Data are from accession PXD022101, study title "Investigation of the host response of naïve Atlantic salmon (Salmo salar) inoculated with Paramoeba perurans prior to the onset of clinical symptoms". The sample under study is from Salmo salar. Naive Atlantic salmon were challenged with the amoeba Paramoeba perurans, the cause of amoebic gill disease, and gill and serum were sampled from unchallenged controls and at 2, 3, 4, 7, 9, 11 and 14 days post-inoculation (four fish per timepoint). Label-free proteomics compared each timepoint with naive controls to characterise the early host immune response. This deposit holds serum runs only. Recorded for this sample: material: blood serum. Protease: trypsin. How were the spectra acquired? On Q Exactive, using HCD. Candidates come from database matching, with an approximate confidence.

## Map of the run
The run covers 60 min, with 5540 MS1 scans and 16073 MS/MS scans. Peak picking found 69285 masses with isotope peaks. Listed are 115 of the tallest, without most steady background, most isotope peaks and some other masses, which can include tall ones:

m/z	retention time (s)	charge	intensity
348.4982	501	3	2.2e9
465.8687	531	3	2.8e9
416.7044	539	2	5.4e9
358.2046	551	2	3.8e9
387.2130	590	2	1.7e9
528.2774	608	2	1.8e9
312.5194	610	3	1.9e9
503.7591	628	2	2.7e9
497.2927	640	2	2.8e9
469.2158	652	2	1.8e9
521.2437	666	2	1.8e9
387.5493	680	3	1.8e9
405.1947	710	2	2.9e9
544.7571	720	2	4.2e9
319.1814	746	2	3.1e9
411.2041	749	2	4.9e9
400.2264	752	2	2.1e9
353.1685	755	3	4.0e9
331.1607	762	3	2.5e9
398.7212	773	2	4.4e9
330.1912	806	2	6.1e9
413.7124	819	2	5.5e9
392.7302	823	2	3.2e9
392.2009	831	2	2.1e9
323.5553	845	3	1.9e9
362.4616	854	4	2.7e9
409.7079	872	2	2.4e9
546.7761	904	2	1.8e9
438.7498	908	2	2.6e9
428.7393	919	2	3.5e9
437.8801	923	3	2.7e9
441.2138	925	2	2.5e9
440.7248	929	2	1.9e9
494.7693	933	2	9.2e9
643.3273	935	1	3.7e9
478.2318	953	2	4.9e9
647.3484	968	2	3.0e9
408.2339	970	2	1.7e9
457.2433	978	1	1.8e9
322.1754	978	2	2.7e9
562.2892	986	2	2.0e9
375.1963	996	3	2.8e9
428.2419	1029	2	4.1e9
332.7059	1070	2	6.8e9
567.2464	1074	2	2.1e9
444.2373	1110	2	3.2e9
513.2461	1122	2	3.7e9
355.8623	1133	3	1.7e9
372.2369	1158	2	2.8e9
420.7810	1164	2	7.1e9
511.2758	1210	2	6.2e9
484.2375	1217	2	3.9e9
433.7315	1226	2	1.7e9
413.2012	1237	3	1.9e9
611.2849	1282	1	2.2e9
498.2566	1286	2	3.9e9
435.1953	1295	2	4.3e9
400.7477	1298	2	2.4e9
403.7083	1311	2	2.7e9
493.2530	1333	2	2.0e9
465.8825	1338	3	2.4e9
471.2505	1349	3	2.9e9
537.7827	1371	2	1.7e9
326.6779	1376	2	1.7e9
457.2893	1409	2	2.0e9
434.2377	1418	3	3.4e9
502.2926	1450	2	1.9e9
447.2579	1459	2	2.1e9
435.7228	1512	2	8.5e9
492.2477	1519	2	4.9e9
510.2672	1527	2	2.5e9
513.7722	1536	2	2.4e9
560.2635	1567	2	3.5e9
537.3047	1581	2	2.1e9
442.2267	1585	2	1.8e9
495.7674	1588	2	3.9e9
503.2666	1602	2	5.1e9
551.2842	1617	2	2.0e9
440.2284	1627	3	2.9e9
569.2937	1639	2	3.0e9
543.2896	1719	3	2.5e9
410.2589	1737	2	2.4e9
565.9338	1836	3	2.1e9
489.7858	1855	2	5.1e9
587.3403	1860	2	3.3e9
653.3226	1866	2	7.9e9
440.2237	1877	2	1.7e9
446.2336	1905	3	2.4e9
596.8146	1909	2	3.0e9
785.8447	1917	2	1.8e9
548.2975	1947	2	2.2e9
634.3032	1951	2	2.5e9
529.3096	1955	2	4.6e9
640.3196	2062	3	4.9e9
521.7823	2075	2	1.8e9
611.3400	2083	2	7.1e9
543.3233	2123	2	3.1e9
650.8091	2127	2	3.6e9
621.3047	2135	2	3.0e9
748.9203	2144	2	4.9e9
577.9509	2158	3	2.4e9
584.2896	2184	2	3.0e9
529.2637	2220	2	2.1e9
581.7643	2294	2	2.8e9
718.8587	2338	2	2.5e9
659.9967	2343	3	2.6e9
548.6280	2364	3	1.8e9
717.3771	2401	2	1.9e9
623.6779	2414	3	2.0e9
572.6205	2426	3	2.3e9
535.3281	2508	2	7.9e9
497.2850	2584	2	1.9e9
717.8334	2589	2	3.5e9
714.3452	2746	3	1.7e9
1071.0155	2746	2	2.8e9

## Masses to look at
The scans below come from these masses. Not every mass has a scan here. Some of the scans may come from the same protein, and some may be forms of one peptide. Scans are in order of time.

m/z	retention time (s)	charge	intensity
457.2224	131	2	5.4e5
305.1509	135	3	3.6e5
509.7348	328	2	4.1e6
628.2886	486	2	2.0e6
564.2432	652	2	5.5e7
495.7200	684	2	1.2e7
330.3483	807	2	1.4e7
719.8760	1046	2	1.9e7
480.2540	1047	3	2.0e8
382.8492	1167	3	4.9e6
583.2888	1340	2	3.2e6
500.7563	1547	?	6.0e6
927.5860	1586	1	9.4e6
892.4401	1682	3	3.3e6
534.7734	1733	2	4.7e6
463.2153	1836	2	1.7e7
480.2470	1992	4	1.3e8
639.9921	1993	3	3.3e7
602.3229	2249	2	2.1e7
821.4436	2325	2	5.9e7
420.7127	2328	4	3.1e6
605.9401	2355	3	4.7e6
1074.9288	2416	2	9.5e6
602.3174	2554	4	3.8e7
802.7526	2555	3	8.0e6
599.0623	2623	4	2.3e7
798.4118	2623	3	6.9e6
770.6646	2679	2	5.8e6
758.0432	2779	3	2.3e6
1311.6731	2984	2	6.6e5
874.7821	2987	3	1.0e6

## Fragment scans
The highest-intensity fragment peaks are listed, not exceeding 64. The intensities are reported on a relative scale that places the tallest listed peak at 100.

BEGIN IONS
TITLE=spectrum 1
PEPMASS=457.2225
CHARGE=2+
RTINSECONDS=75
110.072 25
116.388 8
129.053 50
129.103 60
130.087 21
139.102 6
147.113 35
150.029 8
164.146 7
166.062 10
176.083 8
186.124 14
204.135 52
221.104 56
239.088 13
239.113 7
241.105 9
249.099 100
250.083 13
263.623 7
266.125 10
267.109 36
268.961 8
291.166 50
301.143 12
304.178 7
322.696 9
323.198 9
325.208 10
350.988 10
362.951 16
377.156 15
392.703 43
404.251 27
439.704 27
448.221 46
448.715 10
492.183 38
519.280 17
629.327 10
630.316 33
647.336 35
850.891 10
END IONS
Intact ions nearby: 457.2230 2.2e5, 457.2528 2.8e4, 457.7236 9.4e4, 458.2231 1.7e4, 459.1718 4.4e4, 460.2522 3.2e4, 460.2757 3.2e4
Rank 1: EHQDLSGK
Assignment confidence: secure
From: Pentraxin family member (LOC100136583, P79905)
Assigned peaks: y1 = 147.113, y2 = 204.135, y3 = 291.166, y4 = 404.251, y5 = 519.280, y6 = 647.336, y7++ = 392.703, b2 = 267.109, y1-H2O = 129.103, y1-NH3 = 130.087, y2-H2O = 186.124, y6-H2O = 629.327, y6-NH3 = 630.316, b2-H2O = 249.099, b3-H2O = 377.156, b4-H2O = 492.183, a2 = 239.113, precursor-H2O++ = 448.221, precursor-NH3++ = 448.715, internal HQ = 266.125, immonium H = 110.072

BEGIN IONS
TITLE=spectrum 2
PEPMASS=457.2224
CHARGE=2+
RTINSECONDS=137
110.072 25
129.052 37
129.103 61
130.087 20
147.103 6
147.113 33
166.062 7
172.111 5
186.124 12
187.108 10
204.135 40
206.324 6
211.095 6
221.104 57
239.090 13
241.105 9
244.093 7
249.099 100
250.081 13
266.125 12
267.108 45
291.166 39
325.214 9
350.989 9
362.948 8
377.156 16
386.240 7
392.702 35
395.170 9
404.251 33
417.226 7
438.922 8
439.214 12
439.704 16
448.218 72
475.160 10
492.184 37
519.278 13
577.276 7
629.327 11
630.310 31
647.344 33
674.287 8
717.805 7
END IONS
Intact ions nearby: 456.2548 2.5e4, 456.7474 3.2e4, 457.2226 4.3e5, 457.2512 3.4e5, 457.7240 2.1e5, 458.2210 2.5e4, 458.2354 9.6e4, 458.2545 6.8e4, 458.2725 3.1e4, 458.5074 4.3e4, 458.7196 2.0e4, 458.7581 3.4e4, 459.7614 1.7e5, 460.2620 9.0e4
The same precursor as scan 1. The peaks in common include scan 1's b2, y1, y2, y3, y4, y5, y6 and y7++.
Rank 1: EHQDLSGK
Assignment confidence: secure
From: Pentraxin family member (LOC100136583, P79905)
Assigned peaks: y1 = 147.113, y2 = 204.135, y3 = 291.166, y4 = 404.251, y5 = 519.278, y6 = 647.344, y7++ = 392.702, b2 = 267.108, b3 = 395.170, y1-H2O = 129.103, y1-NH3 = 130.087, y2-H2O = 186.124, y2-NH3 = 187.108, y4-H2O = 386.240, y6-H2O = 629.327, y6-NH3 = 630.310, b2-H2O = 249.099, b3-H2O = 377.156, b4-H2O = 492.184, precursor-H2O++ = 448.218, internal QD = 244.093, internal HQ = 266.125, immonium H = 110.072

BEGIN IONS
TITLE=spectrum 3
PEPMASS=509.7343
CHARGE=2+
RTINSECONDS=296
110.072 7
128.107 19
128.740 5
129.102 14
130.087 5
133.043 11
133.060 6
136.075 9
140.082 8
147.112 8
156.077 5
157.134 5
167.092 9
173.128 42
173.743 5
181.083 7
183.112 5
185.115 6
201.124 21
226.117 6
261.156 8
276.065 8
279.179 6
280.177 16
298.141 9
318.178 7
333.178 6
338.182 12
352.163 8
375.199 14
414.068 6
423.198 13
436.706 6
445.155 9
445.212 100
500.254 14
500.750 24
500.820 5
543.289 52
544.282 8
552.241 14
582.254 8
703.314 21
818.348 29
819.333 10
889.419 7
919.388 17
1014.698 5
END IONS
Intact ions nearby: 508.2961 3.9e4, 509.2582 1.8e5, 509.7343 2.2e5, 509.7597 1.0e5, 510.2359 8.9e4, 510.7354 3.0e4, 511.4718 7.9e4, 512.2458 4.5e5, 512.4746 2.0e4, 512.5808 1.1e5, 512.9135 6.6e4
Rank 1: VTDC[Carbamidomethyl]PAGGNK
Assignment confidence: secure
From: Kininogen-1 (LOC106613935, A0A1S3T6N2)
Assigned peaks: y1 = 147.112, y2 = 261.156, y3 = 318.178, y4 = 375.199, y6 = 543.289, y7 = 703.314, y7++ = 352.163, y8 = 818.348, y9 = 919.388, b2 = 201.124, y1-H2O = 129.102, y1-NH3 = 130.087, b2-H2O = 183.112, b3-H2O = 298.141, a2 = 173.128, internal PAG = 226.117, immonium C(cam) = 133.043

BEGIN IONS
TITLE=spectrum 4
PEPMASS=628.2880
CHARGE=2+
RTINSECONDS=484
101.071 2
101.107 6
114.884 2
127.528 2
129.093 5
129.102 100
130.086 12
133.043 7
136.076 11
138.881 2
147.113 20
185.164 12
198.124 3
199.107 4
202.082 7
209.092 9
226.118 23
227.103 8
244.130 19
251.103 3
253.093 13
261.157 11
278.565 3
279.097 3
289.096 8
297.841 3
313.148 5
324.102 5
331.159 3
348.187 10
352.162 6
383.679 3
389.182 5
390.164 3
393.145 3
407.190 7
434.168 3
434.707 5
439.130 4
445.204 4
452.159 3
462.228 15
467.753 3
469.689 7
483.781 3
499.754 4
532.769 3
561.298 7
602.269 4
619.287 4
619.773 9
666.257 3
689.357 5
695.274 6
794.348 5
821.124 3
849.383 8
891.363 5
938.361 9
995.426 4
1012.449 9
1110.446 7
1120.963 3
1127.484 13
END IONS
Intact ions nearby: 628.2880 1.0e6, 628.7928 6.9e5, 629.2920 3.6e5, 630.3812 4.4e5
Rank 1: KDYC[Carbamidomethyl]QVNSNK
Assignment confidence: secure
From: Protein AMBP (LOC100136563, A0A1S3LTS1)
Assigned peaks: y1 = 147.113, y2 = 261.157, y3 = 348.187, y4 = 462.228, y5 = 561.298, y6 = 689.357, y7 = 849.383, y8 = 1012.449, y9 = 1127.484, b2 = 244.130, b3 = 407.190, b5 = 695.274, b6 = 794.348, b8 = 995.426, y1-H2O = 129.102, y1-NH3 = 130.086, y3-NH3 = 331.159, y4-NH3 = 445.204, y9-NH3 = 1110.446, b2-H2O = 226.118, b2-NH3 = 227.103, b3-H2O = 389.182, b3-NH3 = 390.164, b7-NH3 = 891.363, a1 = 101.107, precursor-H2O++ = 619.287, precursor-NH3++ = 619.773, internal NS = 202.082, internal DY-CO = 251.103, internal DY = 279.097, internal C[Carbamidomethyl]Q = 289.096, internal YC[Carbamidomethyl] = 324.102, internal DYC[Carbamidomethyl] = 439.130, internal YC[Carbamidomethyl]Q = 452.159, immonium Q = 101.071, immonium C(cam) = 133.043, immonium Y = 136.076

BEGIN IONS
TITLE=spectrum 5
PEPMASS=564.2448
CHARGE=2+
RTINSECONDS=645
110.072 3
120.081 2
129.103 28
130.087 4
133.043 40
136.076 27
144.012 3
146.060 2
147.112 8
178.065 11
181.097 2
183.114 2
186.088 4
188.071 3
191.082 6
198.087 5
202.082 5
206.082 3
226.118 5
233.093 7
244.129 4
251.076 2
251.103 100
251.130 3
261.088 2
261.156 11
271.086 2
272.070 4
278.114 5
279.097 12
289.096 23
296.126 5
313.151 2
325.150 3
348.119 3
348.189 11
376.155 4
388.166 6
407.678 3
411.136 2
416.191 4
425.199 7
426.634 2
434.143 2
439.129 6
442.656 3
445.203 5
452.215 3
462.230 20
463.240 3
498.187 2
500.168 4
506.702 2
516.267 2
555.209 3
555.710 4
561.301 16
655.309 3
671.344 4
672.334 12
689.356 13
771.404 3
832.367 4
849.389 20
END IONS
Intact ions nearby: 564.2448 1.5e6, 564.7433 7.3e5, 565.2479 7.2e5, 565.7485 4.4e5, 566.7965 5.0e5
Compared with scan 4, this peptide measures about 128.09 Da lighter. The peaks in common include scan 4's y1, y2, y3, y4, y5, y6 and y7. Moved by the same mass: scan 4's b3 to 279.097 (b2 here).
Rank 1: DYC[Carbamidomethyl]QVNSNK
Assignment confidence: secure
From: Protein AMBP (LOC100136563, A0A1S3LTS1)
Assigned peaks: y1 = 147.112, y2 = 261.156, y3 = 348.189, y4 = 462.230, y5 = 561.301, y6 = 689.356, y7 = 849.389, y7++ = 425.199, b2 = 279.097, b3 = 439.129, y1-H2O = 129.103, y1-NH3 = 130.087, y2-NH3 = 244.129, y4-NH3 = 445.203, y6-H2O = 671.344, y6-NH3 = 672.334, y7-NH3 = 832.367, y7-H2O++ = 416.191, b2-H2O = 261.088, a2 = 251.103, a3 = 411.136, internal NS = 202.082, internal C[Carbamidomethyl]Q = 289.096, internal C[Carbamidomethyl]QV = 388.166, immonium C(cam) = 133.043, immonium Y = 136.076

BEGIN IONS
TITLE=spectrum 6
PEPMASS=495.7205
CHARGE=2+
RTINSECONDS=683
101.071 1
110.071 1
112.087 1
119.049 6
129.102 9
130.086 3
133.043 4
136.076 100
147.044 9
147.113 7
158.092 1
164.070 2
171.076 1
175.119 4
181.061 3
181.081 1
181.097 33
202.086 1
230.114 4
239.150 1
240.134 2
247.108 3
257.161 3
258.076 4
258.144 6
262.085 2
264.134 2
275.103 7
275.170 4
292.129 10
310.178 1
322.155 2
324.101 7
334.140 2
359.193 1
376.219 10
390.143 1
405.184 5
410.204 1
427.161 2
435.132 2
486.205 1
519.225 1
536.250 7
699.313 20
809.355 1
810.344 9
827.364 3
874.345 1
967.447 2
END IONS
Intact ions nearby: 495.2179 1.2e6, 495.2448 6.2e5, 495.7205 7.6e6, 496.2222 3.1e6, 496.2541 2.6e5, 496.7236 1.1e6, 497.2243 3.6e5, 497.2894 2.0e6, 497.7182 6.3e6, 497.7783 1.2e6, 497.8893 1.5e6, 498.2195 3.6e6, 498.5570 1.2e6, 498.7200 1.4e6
Rank 1: YQYC[Carbamidomethyl]TQK
Assignment confidence: secure
From: Hemagglutinin/amebocyte aggregation factor (LOC106599956, A0ABM3DAF0)
Assigned peaks: y1 = 147.113, y2 = 275.170, y3 = 376.219, y4 = 536.250, y5 = 699.313, y6 = 827.364, b2 = 292.129, y1-H2O = 129.102, y1-NH3 = 130.086, y2-H2O = 257.161, y2-NH3 = 258.144, y3-NH3 = 359.193, y4-NH3 = 519.225, y6-H2O = 809.355, y6-NH3 = 810.344, y6-H2O++ = 405.184, b2-NH3 = 275.103, a2 = 264.134, internal TQ = 230.114, internal C[Carbamidomethyl]T = 262.085, internal YC[Carbamidomethyl] = 324.101, internal C[Carbamidomethyl]TQ = 390.143, immonium Q = 101.071, immonium C(cam) = 133.043, immonium Y = 136.076

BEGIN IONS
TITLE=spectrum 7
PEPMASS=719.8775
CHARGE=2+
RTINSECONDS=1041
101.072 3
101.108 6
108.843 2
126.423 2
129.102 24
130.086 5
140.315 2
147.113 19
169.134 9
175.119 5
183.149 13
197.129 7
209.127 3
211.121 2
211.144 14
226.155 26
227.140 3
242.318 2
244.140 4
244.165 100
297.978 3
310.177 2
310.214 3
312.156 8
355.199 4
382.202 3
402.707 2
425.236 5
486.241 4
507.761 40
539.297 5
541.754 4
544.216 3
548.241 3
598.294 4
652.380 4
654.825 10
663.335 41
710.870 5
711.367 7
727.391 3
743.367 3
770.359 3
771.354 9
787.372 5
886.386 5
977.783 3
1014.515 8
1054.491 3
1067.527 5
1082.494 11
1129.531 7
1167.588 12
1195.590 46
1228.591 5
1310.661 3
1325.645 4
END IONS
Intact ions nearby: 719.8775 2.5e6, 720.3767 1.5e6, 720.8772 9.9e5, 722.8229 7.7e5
Rank 1: LPVDARPC[Carbamidomethyl]TGQPK
Assignment confidence: secure
From: Protein AMBP (LOC100136563, A0A1S3LTS1)
Assigned peaks: y1 = 147.113, y2 = 244.165, y7 = 787.372, y9 = 1014.515, y9++ = 507.761, y10 = 1129.531, y11 = 1228.591, y12 = 1325.645, y12++ = 663.335, b2 = 211.144, b3 = 310.214, b4 = 425.236, b6 = 652.380, b10 = 1067.527, b11 = 1195.590, b11++ = 598.294, y1-H2O = 129.102, y1-NH3 = 130.086, y2-H2O = 226.155, y2-NH3 = 227.140, y3-NH3 = 355.199, y7-NH3 = 770.359, y12-NH3++ = 654.825, a2 = 183.149, a11 = 1167.588, precursor-H2O++ = 710.870, precursor-NH3++ = 711.367, internal PV-CO = 169.134, internal PV = 197.129, internal PVD = 312.156, internal PVDAR = 539.297, internal PC[Carbamidomethyl]TGQ = 544.216, immonium Q = 101.072, immonium K = 101.108

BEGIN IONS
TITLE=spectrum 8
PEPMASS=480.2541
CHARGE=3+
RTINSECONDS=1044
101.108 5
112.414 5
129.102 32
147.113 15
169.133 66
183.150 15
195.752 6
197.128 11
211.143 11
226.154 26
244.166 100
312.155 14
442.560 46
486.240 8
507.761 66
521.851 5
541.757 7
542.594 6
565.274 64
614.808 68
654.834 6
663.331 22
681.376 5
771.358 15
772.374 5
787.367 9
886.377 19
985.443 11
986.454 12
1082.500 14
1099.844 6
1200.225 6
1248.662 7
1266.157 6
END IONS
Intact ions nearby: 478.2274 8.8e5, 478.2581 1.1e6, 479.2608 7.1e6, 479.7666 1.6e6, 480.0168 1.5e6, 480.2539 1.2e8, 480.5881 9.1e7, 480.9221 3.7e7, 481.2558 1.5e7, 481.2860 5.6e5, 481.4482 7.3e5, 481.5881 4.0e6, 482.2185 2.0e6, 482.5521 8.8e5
The same neutral mass as scan 7, in a different charge state and at about the same time. The peaks in common include scan 7's b2, y1, y2, y9++ and y12++.
Rank 1: LPVDARPC[Carbamidomethyl]TGQPK
Assignment confidence: secure
From: Protein AMBP (LOC100136563, A0A1S3LTS1)
Assigned peaks: y1 = 147.113, y2 = 244.166, y9++ = 507.761, y10++ = 565.274, y11++ = 614.808, y12++ = 663.331, y12+++ = 442.560, b2 = 211.143, y1-H2O = 129.102, y2-H2O = 226.154, a2 = 183.150, internal PV-CO = 169.133, internal PV = 197.128, internal PVD = 312.155, immonium K = 101.108

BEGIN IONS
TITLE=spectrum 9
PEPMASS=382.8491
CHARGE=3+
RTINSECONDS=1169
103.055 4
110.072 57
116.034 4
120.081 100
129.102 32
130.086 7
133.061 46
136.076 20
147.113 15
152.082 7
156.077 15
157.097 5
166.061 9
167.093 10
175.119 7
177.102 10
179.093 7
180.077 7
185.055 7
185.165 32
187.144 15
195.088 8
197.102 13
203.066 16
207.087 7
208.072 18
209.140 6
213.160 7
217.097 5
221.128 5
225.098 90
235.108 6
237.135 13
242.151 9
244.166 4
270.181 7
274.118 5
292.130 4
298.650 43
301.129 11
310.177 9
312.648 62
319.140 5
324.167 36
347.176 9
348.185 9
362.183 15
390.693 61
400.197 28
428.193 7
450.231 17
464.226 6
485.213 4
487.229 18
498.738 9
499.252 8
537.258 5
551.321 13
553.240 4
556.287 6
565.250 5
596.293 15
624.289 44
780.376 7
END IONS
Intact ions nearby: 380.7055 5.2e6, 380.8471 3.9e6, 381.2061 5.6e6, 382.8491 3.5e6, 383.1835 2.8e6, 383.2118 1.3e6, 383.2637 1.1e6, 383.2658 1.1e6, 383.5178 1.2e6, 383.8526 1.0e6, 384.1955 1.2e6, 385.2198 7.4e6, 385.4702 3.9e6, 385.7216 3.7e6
Rank 1: unidentified

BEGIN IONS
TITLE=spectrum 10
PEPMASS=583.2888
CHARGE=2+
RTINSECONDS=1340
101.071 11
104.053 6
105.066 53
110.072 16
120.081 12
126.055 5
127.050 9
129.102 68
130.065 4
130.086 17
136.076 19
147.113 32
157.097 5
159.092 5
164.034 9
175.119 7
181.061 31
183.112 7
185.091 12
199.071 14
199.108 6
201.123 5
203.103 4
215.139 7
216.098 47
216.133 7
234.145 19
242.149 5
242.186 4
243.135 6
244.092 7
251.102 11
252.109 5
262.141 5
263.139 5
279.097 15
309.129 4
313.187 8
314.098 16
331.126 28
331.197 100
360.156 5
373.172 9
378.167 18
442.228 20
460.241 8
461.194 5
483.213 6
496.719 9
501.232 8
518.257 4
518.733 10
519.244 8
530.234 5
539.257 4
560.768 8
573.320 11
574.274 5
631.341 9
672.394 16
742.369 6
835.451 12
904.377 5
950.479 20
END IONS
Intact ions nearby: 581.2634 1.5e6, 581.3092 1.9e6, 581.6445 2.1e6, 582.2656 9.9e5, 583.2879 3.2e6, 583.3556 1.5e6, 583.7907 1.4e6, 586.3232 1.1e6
Rank 1: SQDYVLEPSK
Assignment confidence: secure
From: Collagen alpha-1(XXII) chain isoform X1 (LOC106570233, A0A1S3M3L4)
Assigned peaks: y1 = 147.113, y2 = 234.145, y3 = 331.197, y4 = 460.241, y5 = 573.320, y6 = 672.394, y7 = 835.451, y8 = 950.479, b2 = 216.098, b3 = 331.126, y1-H2O = 129.102, y1-NH3 = 130.086, y2-H2O = 216.133, y3-H2O = 313.187, y4-H2O = 442.228, b2-NH3 = 199.071, b3-NH3 = 314.098, precursor-H2O++ = 574.274, internal PS-CO = 157.097, internal PS = 185.091, internal LE-CO = 215.139, internal LE = 243.135, internal QD = 244.092, internal DY-CO = 251.102, internal YV = 263.139, internal DY = 279.097, internal DYV = 378.167, immonium Q = 101.071, immonium Y = 136.076

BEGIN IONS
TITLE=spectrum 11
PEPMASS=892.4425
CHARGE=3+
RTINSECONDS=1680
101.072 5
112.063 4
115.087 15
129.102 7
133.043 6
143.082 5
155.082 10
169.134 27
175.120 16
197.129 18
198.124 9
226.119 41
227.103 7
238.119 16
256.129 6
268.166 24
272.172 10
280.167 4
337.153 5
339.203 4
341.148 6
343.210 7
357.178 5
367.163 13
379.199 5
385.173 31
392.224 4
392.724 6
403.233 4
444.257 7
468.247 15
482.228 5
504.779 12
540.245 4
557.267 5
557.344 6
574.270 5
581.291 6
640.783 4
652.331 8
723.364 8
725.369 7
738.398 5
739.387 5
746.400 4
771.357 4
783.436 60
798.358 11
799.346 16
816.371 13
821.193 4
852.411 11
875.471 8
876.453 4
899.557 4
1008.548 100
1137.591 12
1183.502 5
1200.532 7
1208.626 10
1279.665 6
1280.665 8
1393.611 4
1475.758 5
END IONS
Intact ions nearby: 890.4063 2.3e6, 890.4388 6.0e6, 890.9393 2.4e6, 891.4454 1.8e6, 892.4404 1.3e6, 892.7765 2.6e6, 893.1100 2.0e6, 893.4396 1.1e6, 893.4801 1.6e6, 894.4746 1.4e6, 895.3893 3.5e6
Rank 1: QNKGEC[Carbamidomethyl]VPGTEPVAAEPQPEITAPR
Assignment confidence: secure
From: Protein AMBP (LOC100136563, A0A1S3LTS1)
Assigned peaks: y1 = 175.120, y2 = 272.172, y3 = 343.210, y4 = 444.257, y5 = 557.344, y7 = 783.436, y7++ = 392.224, y9 = 1008.548, y9++ = 504.779, y10 = 1137.591, y11 = 1208.626, y12 = 1279.665, y14++ = 738.398, b5 = 557.267, b7 = 816.371, b11 = 1200.532, b5-NH3 = 540.245, b7-H2O = 798.358, b7-NH3 = 799.346, b11-NH3 = 1183.502, b12-NH3++ = 640.783, a1 = 101.072, internal AA-CO = 115.087, internal AA = 143.082, internal PG = 155.082, internal VP-CO = 169.134, internal VP = 197.129, internal PQ-CO = 198.124, internal PQ = 226.119, internal EP = 227.103, internal PGT-H2O = 238.119, internal PGT = 256.129, internal PVA = 268.166, internal PVAA = 339.203, internal PGTE = 385.173, internal QPEI = 468.247, internal PGTEP = 482.228, internal PGTEPV = 581.291, immonium C(cam) = 133.043, y12 isotope = 1280.665

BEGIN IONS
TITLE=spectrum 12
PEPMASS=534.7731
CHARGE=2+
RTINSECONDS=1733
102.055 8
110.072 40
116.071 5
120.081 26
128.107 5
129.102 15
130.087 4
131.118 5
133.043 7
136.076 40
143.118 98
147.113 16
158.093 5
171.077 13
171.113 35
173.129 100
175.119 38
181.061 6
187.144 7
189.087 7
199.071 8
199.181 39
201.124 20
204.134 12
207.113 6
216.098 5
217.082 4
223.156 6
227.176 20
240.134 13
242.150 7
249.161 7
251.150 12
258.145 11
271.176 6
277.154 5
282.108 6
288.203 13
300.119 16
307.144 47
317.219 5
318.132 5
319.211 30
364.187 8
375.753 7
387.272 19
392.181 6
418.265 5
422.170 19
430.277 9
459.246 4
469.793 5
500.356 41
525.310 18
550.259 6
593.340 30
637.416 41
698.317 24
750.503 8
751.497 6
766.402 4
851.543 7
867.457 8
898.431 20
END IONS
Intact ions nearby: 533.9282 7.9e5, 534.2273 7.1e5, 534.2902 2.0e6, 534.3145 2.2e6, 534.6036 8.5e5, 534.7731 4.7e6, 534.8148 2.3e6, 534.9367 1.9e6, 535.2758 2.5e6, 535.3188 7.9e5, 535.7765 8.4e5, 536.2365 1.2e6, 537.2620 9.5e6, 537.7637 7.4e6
Rank 1: AVSLYLDC[Carbamidomethyl]K
Assignment confidence: secure
From: Collagen alpha-1(XXII) chain isoform X1 (LOC106570233, A0A1S3M3L4)
Assigned peaks: y1 = 147.113, y2 = 307.144, y3 = 422.170, y5 = 698.317, y7 = 898.431, b2 = 171.113, b3 = 258.145, y1-H2O = 129.102, y1-NH3 = 130.087, b3-H2O = 240.134, a2 = 143.118, internal SLY = 364.187, internal YLD = 392.181, immonium C(cam) = 133.043, immonium Y = 136.076

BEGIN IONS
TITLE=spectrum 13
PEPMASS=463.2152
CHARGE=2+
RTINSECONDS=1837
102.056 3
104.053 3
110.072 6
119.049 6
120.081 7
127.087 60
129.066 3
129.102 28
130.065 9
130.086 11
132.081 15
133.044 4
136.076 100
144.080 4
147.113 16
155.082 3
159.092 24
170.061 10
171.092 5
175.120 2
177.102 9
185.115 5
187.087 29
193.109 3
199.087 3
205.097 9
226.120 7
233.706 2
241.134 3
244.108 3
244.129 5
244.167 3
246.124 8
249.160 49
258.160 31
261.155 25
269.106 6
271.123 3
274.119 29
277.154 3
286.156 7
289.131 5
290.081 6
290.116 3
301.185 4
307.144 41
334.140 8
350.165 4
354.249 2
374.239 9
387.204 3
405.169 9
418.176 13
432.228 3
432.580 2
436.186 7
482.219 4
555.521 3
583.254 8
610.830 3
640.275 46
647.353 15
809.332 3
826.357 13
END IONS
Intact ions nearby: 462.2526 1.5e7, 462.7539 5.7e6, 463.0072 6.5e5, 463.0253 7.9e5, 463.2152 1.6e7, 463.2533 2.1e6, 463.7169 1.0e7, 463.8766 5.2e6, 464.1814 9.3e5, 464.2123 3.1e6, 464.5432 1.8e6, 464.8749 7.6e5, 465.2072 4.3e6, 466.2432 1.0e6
Rank 1: VWGFEC[Carbamidomethyl]K
Assignment confidence: secure
From: Hemagglutinin/amebocyte aggregation factor (LOC106599956, A0ABM3DAF0)
Assigned peaks: y1 = 147.113, y2 = 307.144, y3 = 436.186, y4 = 583.254, y5 = 640.275, y6 = 826.357, b2 = 286.156, y1-H2O = 129.102, y1-NH3 = 130.086, y2-H2O = 289.131, y2-NH3 = 290.116, y3-H2O = 418.176, y6-NH3 = 809.332, y6-NH3++ = 405.169, a2 = 258.160, internal GFE = 334.140, immonium E = 102.056, immonium F = 120.081, immonium C(cam) = 133.044, immonium W = 159.092

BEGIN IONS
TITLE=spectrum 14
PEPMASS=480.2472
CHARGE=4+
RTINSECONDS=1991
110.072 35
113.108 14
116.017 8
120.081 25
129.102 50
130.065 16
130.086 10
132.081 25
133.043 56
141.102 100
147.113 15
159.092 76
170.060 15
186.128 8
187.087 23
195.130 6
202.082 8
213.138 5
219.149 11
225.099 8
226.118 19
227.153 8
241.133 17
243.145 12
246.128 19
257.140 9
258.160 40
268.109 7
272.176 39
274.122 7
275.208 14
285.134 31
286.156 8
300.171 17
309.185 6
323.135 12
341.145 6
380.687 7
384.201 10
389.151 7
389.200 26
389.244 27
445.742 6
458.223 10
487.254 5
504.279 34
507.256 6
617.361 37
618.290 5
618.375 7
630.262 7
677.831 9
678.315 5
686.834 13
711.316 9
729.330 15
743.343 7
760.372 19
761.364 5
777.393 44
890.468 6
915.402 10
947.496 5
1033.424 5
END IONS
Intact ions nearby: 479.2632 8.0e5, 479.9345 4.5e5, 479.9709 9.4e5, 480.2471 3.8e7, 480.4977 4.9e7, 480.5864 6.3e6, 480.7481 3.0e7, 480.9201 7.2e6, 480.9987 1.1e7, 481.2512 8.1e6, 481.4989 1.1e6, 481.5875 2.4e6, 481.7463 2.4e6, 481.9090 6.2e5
Rank 1: IWVFHSNSGLC[Carbamidomethyl]LDNKK
Assignment confidence: secure
From: Protein AMBP (LOC100136563, A0A1S3LTS1)
Assigned peaks: y1 = 147.113, y2 = 275.208, y3++ = 195.130, y4 = 504.279, y5 = 617.361, y5++ = 309.185, y6 = 777.393, y6++ = 389.200, y7 = 890.468, y7++ = 445.742, y8 = 947.496, y12++ = 686.834, y12+++ = 458.223, y13++ = 760.372, b2 = 300.171, y1-H2O = 129.102, y1-NH3 = 130.086, y4-NH3 = 487.254, y6-NH3++ = 380.687, y12-H2O++ = 677.831, y12-NH3++ = 678.315, a2 = 272.176, internal SN = 202.082, internal HS = 225.099, internal NK = 243.145, internal LC[Carbamidomethyl]-CO = 246.128, internal FH-CO = 257.140, internal WV-CO = 258.160, internal LC[Carbamidomethyl] = 274.122, internal FH = 285.134, internal WV = 286.156, internal VFH = 384.201, internal C[Carbamidomethyl]LD = 389.151, immonium H = 110.072, immonium F = 120.081, immonium C(cam) = 133.043, immonium W = 159.092

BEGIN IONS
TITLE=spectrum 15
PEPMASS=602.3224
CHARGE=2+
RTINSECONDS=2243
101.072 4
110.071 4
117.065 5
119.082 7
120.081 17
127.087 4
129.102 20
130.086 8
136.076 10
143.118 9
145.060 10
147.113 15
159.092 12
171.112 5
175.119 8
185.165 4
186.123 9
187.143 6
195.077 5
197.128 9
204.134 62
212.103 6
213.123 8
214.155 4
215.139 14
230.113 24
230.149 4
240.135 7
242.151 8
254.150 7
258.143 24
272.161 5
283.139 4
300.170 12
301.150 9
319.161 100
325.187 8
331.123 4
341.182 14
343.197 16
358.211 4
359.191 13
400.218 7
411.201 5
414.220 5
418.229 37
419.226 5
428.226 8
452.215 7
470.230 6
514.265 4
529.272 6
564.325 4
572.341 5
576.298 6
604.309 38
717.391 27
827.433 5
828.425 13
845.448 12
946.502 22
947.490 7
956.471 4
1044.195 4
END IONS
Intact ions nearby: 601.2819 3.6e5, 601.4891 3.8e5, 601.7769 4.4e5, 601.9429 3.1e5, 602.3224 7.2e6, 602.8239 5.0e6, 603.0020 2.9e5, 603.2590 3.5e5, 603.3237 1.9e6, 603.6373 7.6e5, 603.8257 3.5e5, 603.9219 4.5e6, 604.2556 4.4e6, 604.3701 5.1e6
Rank 1: SGLTQLWVN[Deamidated]GK
Assignment confidence: secure
From: Pentraxin family member (LOC100136583, P79905)
Assigned peaks: y1 = 147.113, y2 = 204.134, y3 = 319.161, y4 = 418.229, y5 = 604.309, y6 = 717.391, y7 = 845.448, y8 = 946.502, b2 = 145.060, b3 = 258.143, b4 = 359.191, y1-H2O = 129.102, y1-NH3 = 130.086, y2-H2O = 186.123, y3-H2O = 301.150, y4-H2O = 400.218, y7-NH3 = 828.425, b3-H2O = 240.135, b4-H2O = 341.182, a2 = 117.065, a3 = 230.149, internal GL-CO = 143.118, internal GL = 171.112, internal LT-CO = 187.143, internal LT-H2O = 197.128, internal TQ-H2O = 212.103, internal QL-CO = 214.155, internal LT = 215.139, internal TQ = 230.113, internal QL = 242.151, internal GLT-H2O = 254.150, internal GLT = 272.161, internal LW = 300.170, internal LTQ-H2O = 325.187, internal LTQ = 343.197, internal QLW = 428.226, internal LWVN[Deamidated] = 514.265, immonium Q = 101.072, immonium W = 159.092

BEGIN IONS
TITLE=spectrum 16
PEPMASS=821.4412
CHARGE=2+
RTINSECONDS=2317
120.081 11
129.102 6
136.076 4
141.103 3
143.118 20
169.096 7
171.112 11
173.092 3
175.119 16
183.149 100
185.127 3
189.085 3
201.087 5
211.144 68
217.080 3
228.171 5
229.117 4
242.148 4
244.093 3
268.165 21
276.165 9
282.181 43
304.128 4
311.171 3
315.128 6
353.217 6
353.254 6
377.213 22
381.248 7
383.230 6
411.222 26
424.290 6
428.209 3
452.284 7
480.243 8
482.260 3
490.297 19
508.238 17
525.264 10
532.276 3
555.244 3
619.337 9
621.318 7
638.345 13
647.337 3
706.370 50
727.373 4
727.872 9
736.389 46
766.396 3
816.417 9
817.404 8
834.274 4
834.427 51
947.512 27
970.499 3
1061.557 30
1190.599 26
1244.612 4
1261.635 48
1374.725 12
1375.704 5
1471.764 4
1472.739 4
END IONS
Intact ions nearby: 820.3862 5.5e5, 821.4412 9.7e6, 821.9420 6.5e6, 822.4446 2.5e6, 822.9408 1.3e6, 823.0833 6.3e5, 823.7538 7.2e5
Rank 1: VAPLAENLQSELTTR
Assignment confidence: secure
From: Apolipoprotein A-IV-like (LOC106605691, A0A1S3RXT5) (or a close relative)
Assigned peaks: y1 = 175.119, y2 = 276.165, y3 = 377.213, y4 = 490.297, y5 = 619.337, y6 = 706.370, y7 = 834.427, y8 = 947.512, y9 = 1061.557, y10 = 1190.599, y11 = 1261.635, y12 = 1374.725, y13 = 1471.764, y13++ = 736.389, b2 = 171.112, b3 = 268.165, b4 = 381.248, b5 = 452.284, y7-H2O = 816.417, y7-NH3 = 817.404, y11-NH3 = 1244.612, y13-NH3++ = 727.872, a2 = 143.118, a4 = 353.254, a5 = 424.290, internal AP-CO = 141.103, internal AP = 169.096, internal AE-CO = 173.092, internal PL-CO = 183.149, internal LA = 185.127, internal SE-CO = 189.085, internal AE = 201.087, internal PL = 211.144, internal SE = 217.080, internal LQ = 242.148, internal EN = 244.093, internal APL = 282.181, internal AEN = 315.128, internal APLA = 353.217, internal PLAE = 411.222, internal LAEN = 428.209, internal PLAEN = 525.264, internal PLAENL = 638.345

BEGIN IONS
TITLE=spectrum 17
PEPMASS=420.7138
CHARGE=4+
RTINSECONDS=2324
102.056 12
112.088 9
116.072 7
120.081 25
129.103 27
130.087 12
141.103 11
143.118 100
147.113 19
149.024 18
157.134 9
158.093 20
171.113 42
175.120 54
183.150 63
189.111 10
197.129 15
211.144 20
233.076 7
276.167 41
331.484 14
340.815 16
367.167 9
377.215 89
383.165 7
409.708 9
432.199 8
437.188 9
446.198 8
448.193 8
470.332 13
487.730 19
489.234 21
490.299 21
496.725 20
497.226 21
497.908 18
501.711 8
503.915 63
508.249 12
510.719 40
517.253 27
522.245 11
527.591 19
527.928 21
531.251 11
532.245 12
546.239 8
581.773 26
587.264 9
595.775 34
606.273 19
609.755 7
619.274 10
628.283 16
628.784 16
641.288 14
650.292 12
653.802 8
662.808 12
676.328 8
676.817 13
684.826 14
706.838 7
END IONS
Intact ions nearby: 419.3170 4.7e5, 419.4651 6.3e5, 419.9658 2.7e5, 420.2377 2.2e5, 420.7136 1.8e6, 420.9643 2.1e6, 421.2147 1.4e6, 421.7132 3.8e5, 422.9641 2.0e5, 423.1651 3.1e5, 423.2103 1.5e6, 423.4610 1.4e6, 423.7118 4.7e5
Relative to scan 16, this peptide measures about 37.96 Da heavier. The peaks in common include scan 16's b2, y1, y2, y3 and y4.
Rank 1: VAPLAENLQSELTTR and a potassium ion in place of a proton (+37.956 Da), position not fixed by the fragments
Assignment confidence: probable
From: Apolipoprotein A-IV-like (LOC106605691, A0A1S3RXT5) (or a close relative)
Assigned peaks: y1 = 175.120, y2 = 276.167, y3 = 377.215, y3++ = 189.111, y4 = 490.299, y12++ = 706.838, b2 = 171.113, y1-NH3 = 158.093, y10-NH3++ = 606.273, a2 = 143.118, immonium E = 102.056, immonium R-NH3 = 112.088

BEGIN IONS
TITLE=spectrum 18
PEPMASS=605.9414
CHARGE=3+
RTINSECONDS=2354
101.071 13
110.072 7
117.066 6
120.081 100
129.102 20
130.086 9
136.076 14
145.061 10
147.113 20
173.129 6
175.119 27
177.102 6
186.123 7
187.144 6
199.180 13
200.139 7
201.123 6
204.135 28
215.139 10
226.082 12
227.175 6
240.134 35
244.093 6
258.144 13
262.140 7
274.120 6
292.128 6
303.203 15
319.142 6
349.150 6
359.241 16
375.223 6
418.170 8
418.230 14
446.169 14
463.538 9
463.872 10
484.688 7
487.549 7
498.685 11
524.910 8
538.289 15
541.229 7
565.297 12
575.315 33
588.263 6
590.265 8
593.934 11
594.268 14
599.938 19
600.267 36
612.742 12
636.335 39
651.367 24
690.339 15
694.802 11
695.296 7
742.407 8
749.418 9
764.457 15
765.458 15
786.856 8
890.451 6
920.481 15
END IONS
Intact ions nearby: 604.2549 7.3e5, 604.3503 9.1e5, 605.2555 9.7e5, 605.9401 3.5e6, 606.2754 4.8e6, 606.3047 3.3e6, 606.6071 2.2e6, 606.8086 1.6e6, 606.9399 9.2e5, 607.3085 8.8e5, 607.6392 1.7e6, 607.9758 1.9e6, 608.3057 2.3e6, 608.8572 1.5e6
Rank 1: QDLAPYAESLDSEALR and a calcium ion in place of two protons (+37.947 Da), position not fixed by the fragments
Assignment confidence: uncertain
From: Apolipoprotein A-IV-like (LOC106605691, A0A1S3RXT5), if the peptide is right
Assigned peaks: y1 = 175.119, y3 = 359.241, y5 = 575.315, y6 = 690.339, y8 = 890.451, y12++ = 694.802, y14++ = 786.856, y14+++ = 524.910, b2 = 244.093, b2-H2O = 226.082, a1 = 101.071, precursor-H2O+++ = 599.938, precursor-NH3+++ = 600.267, immonium Y = 136.076

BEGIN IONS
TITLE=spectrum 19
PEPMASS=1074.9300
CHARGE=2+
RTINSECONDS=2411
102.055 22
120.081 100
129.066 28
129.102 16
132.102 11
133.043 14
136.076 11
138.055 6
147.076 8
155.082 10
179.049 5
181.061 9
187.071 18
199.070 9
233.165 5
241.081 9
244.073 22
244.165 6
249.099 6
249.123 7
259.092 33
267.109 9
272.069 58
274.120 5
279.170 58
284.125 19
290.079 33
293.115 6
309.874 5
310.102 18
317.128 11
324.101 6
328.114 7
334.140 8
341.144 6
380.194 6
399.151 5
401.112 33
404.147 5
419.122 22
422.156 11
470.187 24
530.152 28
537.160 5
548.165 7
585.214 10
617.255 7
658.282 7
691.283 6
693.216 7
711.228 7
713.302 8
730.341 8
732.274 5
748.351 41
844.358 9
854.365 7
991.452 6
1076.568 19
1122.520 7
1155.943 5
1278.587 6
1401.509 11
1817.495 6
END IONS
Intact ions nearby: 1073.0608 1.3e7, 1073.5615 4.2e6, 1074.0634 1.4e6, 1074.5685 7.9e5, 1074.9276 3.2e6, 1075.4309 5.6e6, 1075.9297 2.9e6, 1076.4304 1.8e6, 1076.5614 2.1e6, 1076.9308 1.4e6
Rank 1: EC[Carbamidomethyl]EEYC[Carbamidomethyl]GVMKDPGEGEFL
Assignment confidence: secure
From: Protein AMBP (LOC100136563, A0A1S3LTS1)
Assigned peaks: y1 = 132.102, y2 = 279.170, y7 = 748.351, y10 = 1122.520, b2 = 290.079, b3 = 419.122, b4 = 548.165, b5 = 711.228, b11 = 1401.509, y7-H2O = 730.341, b2-H2O = 272.069, b3-H2O = 401.112, b4-H2O = 530.152, b5-H2O = 693.216, a1 = 102.055, internal PG = 155.082, internal GE = 187.071, internal EE-H2O = 241.081, internal EE = 259.092, internal PGE = 284.125, internal EY = 293.115, internal C[Carbamidomethyl]GV = 317.128, internal YC[Carbamidomethyl] = 324.101, internal GEF = 334.140, internal PGEG = 341.144, internal DPGE = 399.151, internal EEY-H2O = 404.147, internal EEY = 422.156, internal PGEGE = 470.187, internal PGEGEF = 617.255, immonium F = 120.081, immonium C(cam) = 133.043, immonium Y = 136.076

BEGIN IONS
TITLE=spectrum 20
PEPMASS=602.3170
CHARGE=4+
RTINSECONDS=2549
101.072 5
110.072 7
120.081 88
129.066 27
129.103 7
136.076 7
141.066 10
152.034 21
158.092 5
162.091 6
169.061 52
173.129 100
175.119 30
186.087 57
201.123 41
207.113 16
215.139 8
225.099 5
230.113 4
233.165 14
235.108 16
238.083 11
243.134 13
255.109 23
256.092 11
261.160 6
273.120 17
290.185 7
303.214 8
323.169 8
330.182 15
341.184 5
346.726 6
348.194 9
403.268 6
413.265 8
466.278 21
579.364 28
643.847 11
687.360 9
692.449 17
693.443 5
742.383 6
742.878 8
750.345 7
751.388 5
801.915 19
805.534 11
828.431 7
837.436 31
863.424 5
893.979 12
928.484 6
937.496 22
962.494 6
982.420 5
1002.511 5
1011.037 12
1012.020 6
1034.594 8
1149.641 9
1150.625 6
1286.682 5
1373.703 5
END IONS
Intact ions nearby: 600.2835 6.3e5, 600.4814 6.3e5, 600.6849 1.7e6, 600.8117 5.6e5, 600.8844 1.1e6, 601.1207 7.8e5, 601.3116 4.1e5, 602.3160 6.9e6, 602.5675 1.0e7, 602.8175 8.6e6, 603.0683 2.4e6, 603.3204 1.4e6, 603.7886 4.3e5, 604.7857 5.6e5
Rank 1: GQSLFSLATQSHDNDLLLYKR
Assignment confidence: secure
From: Pentraxin family member (LOC100136583, P79905)
Assigned peaks: y1 = 175.119, y2 = 303.214, y3 = 466.278, y4 = 579.364, y4++ = 290.185, y5 = 692.449, y5++ = 346.726, y6 = 805.534, y6++ = 403.268, y8 = 1034.594, y9 = 1149.641, y10 = 1286.682, y10++ = 643.847, y11 = 1373.703, y11++ = 687.360, y12++ = 751.388, y13++ = 801.915, y14++ = 837.436, y15++ = 893.979, y16++ = 937.496, y17++ = 1011.037, b2 = 186.087, b3 = 273.120, y12-H2O++ = 742.383, y12-NH3++ = 742.878, y14-H2O++ = 828.431, y16-H2O++ = 928.484, y17-NH3++ = 1002.511, b2-NH3 = 169.061, b3-H2O = 255.109, b3-NH3 = 256.092, b18-NH3++ = 962.494, a2 = 158.092, internal SL-CO = 173.129, internal SL = 201.123, internal FS-CO = 207.113, internal SH = 225.099, internal TQ = 230.113, internal LF-CO = 233.165, internal FS = 235.108, internal LF = 261.160, internal SLF-H2O = 330.182, internal SLF = 348.194, immonium Q = 101.072, immonium H = 110.072, immonium F = 120.081, immonium Y = 136.076

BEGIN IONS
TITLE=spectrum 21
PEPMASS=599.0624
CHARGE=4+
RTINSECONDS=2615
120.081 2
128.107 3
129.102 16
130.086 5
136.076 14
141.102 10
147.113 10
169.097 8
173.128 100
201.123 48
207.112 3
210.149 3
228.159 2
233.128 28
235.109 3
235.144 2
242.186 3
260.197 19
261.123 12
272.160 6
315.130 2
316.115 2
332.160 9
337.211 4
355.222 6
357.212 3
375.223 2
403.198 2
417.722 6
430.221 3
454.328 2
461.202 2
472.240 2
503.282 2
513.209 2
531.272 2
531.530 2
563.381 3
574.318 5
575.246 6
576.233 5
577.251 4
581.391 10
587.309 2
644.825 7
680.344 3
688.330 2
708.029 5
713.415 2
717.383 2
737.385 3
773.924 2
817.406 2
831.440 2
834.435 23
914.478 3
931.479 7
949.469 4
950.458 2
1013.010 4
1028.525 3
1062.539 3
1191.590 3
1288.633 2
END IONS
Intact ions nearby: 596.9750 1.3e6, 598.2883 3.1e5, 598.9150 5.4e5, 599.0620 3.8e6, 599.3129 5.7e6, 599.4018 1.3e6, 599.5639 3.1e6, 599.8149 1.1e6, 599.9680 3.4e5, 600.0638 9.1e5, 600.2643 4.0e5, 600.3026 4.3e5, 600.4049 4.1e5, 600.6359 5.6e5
Rank 1: SLAPYAEDLKDKLDPYAQDLK
Assignment confidence: secure
From: Apolipoprotein A-IV-like (LOC106605691, A0A1S3RXT5)
Assigned peaks: y1 = 147.113, y2 = 260.197, y3 = 375.223, y4 = 503.282, y5 = 574.318, y6 = 737.385, y7 = 834.435, y7++ = 417.722, y8 = 949.469, y9 = 1062.539, y12++ = 717.383, y13++ = 773.924, y14++ = 831.440, y16++ = 931.479, y17++ = 1013.010, y18+++ = 708.029, y18++++ = 531.272, b2 = 201.123, b3 = 272.160, y1-H2O = 129.102, y1-NH3 = 130.086, y2-H2O = 242.186, y3-H2O = 357.212, y7-NH3 = 817.406, y10-NH3++ = 587.309, y11-NH3 = 1288.633, y11-NH3++ = 644.825, a2 = 173.128, internal AP-CO = 141.102, internal AP = 169.097, internal YA-CO = 207.112, internal PY-CO = 233.128, internal YA = 235.109, internal PY = 261.123, internal AQD = 315.130, internal AED = 316.115, internal APY = 332.160, internal APYA = 403.198, internal PYAE = 461.202, internal DLKD = 472.240, internal PYAQD = 575.246, internal PYAED = 576.233, internal PYAQDL = 688.330, immonium Y = 136.076

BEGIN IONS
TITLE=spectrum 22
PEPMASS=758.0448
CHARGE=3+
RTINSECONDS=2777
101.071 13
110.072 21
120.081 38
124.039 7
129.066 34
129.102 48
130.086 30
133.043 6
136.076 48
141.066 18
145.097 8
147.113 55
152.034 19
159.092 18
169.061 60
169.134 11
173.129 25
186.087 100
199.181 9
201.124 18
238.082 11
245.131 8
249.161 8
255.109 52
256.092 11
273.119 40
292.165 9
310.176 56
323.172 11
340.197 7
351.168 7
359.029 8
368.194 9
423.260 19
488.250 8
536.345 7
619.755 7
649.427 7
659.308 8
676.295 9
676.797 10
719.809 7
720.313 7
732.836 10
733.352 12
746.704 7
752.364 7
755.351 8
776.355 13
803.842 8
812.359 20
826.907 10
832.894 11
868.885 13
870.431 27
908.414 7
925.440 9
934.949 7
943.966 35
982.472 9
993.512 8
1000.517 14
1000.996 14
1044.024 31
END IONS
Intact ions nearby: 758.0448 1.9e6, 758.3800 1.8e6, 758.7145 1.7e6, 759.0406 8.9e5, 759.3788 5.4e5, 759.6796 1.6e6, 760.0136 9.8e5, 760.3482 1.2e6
Against scan 20, the neutral mass is about 134.13 Da lighter. Shared peaks include scan 20's b2 and b3. Moved by the same mass, divided by the ion's charge: scan 20's y16++ to 870.431 (y15++ here), y17++ to 943.966 (y16++ here).
Rank 1: GQSLFSLATQSHDNDLLLYK plus a sodium ion in place of a proton (+21.982 Da), site not determined
Assignment confidence: probable
From: Pentraxin family member (LOC100136583, P79905)
Assigned peaks: y1 = 147.113, y2 = 310.176, y3 = 423.260, y4 = 536.345, y5 = 649.427, y15++ = 870.431, y16++ = 943.966, y17++ = 1000.517, y18++ = 1044.024, b2 = 186.087, b3 = 273.119, b15++ = 812.359, b17++ = 925.440, y1-H2O = 129.102, y1-NH3 = 130.086, y2-H2O = 292.165, b2-NH3 = 169.061, b3-H2O = 255.109, b3-NH3 = 256.092, b4-H2O = 368.194, b15-NH3++ = 803.842, precursor-NH3+++ = 752.364, internal SL-CO = 173.129, internal SL = 201.124, immonium Q = 101.071, immonium H = 110.072, immonium F = 120.081, immonium Y = 136.076

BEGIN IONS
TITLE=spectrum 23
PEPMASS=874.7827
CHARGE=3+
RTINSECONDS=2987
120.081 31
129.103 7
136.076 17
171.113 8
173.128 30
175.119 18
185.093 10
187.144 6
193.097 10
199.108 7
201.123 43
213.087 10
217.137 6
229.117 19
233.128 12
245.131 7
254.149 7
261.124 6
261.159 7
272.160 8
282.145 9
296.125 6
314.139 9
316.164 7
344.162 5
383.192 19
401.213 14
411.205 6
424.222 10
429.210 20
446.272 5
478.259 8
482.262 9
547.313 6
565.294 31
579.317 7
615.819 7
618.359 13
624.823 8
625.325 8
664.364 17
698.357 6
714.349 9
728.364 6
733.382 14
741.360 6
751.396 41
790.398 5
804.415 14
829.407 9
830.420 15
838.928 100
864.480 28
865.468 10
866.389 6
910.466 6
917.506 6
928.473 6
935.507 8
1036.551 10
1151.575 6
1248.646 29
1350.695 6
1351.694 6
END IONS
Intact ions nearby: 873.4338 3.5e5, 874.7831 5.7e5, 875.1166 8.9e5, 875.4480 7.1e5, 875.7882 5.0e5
Rank 1: VEATVMTLTPPSFPDTALSVSTTTR
Assignment confidence: secure
From: Complement component C8 gamma chain (CO8G, B9EM38)
Assigned peaks: y1 = 175.119, y4 = 478.259, y5 = 565.294, y6 = 664.364, y7 = 751.396, y8 = 864.480, y9 = 935.507, y10 = 1036.551, y11 = 1151.575, y12 = 1248.646, y12++ = 624.823, y13++ = 698.357, y15++ = 790.398, y16++ = 838.928, b2 = 229.117, y7-H2O = 733.382, y8-NH3++ = 424.222, y9-H2O = 917.506, y12-H2O++ = 615.819, y16-NH3++ = 830.420, b3-H2O = 282.145, b4-H2O = 383.192, b5-H2O = 482.262, b7-H2O = 714.349, b9-H2O = 928.473, a2 = 201.123, a3 = 272.160, internal TP-CO = 171.113, internal PS = 185.093, internal TP = 199.108, internal PD = 213.087, internal PPSF = 429.210, immonium F = 120.081, y12++ isotope = 625.325

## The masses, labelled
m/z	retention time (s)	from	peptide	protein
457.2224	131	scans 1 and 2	EHQDLSGK	Pentraxin family member (P79905)
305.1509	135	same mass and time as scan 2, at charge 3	EHQDLSGK	Pentraxin family member (P79905)
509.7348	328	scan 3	VTDC[Carbamidomethyl]PAGGNK	Kininogen-1 (A0A1S3T6N2)
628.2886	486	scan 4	KDYC[Carbamidomethyl]QVNSNK	Protein AMBP (A0A1S3LTS1)
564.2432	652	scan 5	DYC[Carbamidomethyl]QVNSNK	Protein AMBP (A0A1S3LTS1)
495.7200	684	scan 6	YQYC[Carbamidomethyl]TQK	Hemagglutinin/amebocyte aggregation factor (A0ABM3DAF0)
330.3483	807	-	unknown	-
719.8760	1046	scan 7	LPVDARPC[Carbamidomethyl]TGQPK	Protein AMBP (A0A1S3LTS1)
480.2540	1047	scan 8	LPVDARPC[Carbamidomethyl]TGQPK	Protein AMBP (A0A1S3LTS1)
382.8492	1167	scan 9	unknown	-
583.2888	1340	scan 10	SQDYVLEPSK	Collagen alpha-1(XXII) chain isoform X1 (A0A1S3M3L4)
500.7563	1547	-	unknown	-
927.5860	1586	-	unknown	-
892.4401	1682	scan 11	QNKGEC[Carbamidomethyl]VPGTEPVAAEPQPEITAPR	Protein AMBP (A0A1S3LTS1)
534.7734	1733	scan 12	AVSLYLDC[Carbamidomethyl]K	Collagen alpha-1(XXII) chain isoform X1 (A0A1S3M3L4)
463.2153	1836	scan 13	VWGFEC[Carbamidomethyl]K	Hemagglutinin/amebocyte aggregation factor (A0ABM3DAF0)
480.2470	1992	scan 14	IWVFHSNSGLC[Carbamidomethyl]LDNKK	Protein AMBP (A0A1S3LTS1)
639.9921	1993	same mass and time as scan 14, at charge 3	IWVFHSNSGLC[Carbamidomethyl]LDNKK	Protein AMBP (A0A1S3LTS1)
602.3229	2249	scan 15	SGLTQLWVN[Deamidated]GK	Pentraxin family member (P79905)
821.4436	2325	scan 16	VAPLAENLQSELTTR	Apolipoprotein A-IV-like (A0A1S3RXT5) (or a close relative)
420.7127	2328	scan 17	VAPLAENLQSELTTR with a potassium ion in place of a proton (+37.956 Da) (unlocalised)	Apolipoprotein A-IV-like (A0A1S3RXT5) (or a close relative)
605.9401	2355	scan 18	QDLAPYAESLDSEALR plus a calcium ion in place of two protons (+37.947 Da), site not determined (only a guess)	Apolipoprotein A-IV-like (A0A1S3RXT5), if the peptide is right
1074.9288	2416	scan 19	EC[Carbamidomethyl]EEYC[Carbamidomethyl]GVMKDPGEGEFL	Protein AMBP (A0A1S3LTS1)
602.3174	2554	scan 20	GQSLFSLATQSHDNDLLLYKR	Pentraxin family member (P79905)
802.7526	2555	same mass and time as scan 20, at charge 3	GQSLFSLATQSHDNDLLLYKR	Pentraxin family member (P79905)
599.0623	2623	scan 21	SLAPYAEDLKDKLDPYAQDLK	Apolipoprotein A-IV-like (A0A1S3RXT5)
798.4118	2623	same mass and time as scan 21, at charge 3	SLAPYAEDLKDKLDPYAQDLK	Apolipoprotein A-IV-like (A0A1S3RXT5)
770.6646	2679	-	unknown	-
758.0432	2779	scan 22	GQSLFSLATQSHDNDLLLYK plus a sodium ion in place of a proton (+21.982 Da), site not determined	Pentraxin family member (P79905)
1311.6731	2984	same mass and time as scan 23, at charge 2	VEATVMTLTPPSFPDTALSVSTTTR	CO8G
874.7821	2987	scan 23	VEATVMTLTPPSFPDTALSVSTTTR	CO8G

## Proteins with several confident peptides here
- Scans 1, 2, 15, 20 and 22: 4 peptides of Pentraxin family member (LOC100136583, P79905). These scans cover residues 24-31, 70-90 and 127-137 of its 236 residues.
- Scans 4, 5, 7, 8, 11, 14 and 19: 6 peptides of Protein AMBP (LOC100136563, A0A1S3LTS1). These scans cover residues 182-206, 293-330 and 336-353 of its 356 residues.
- Scans 6 and 13: 2 peptides of Hemagglutinin/amebocyte aggregation factor (LOC106599956, A0ABM3DAF0). These scans cover residues 75-81 and 185-191 of its 194 residues.
- Scans 10 and 12: 2 peptides of Collagen alpha-1(XXII) chain isoform X1 (LOC106570233, A0A1S3M3L4). These scans cover residues 155-164 and 378-386 of its 1624 residues.
- Scans 16, 17 and 21: 2 peptides of Apolipoprotein A-IV-like (LOC106605691, A0A1S3RXT5). These scans cover residues 200-214 and 221-241 of its 255 residues. 1 of the peptides could also come from a close relative. Scan 18 may belong here too.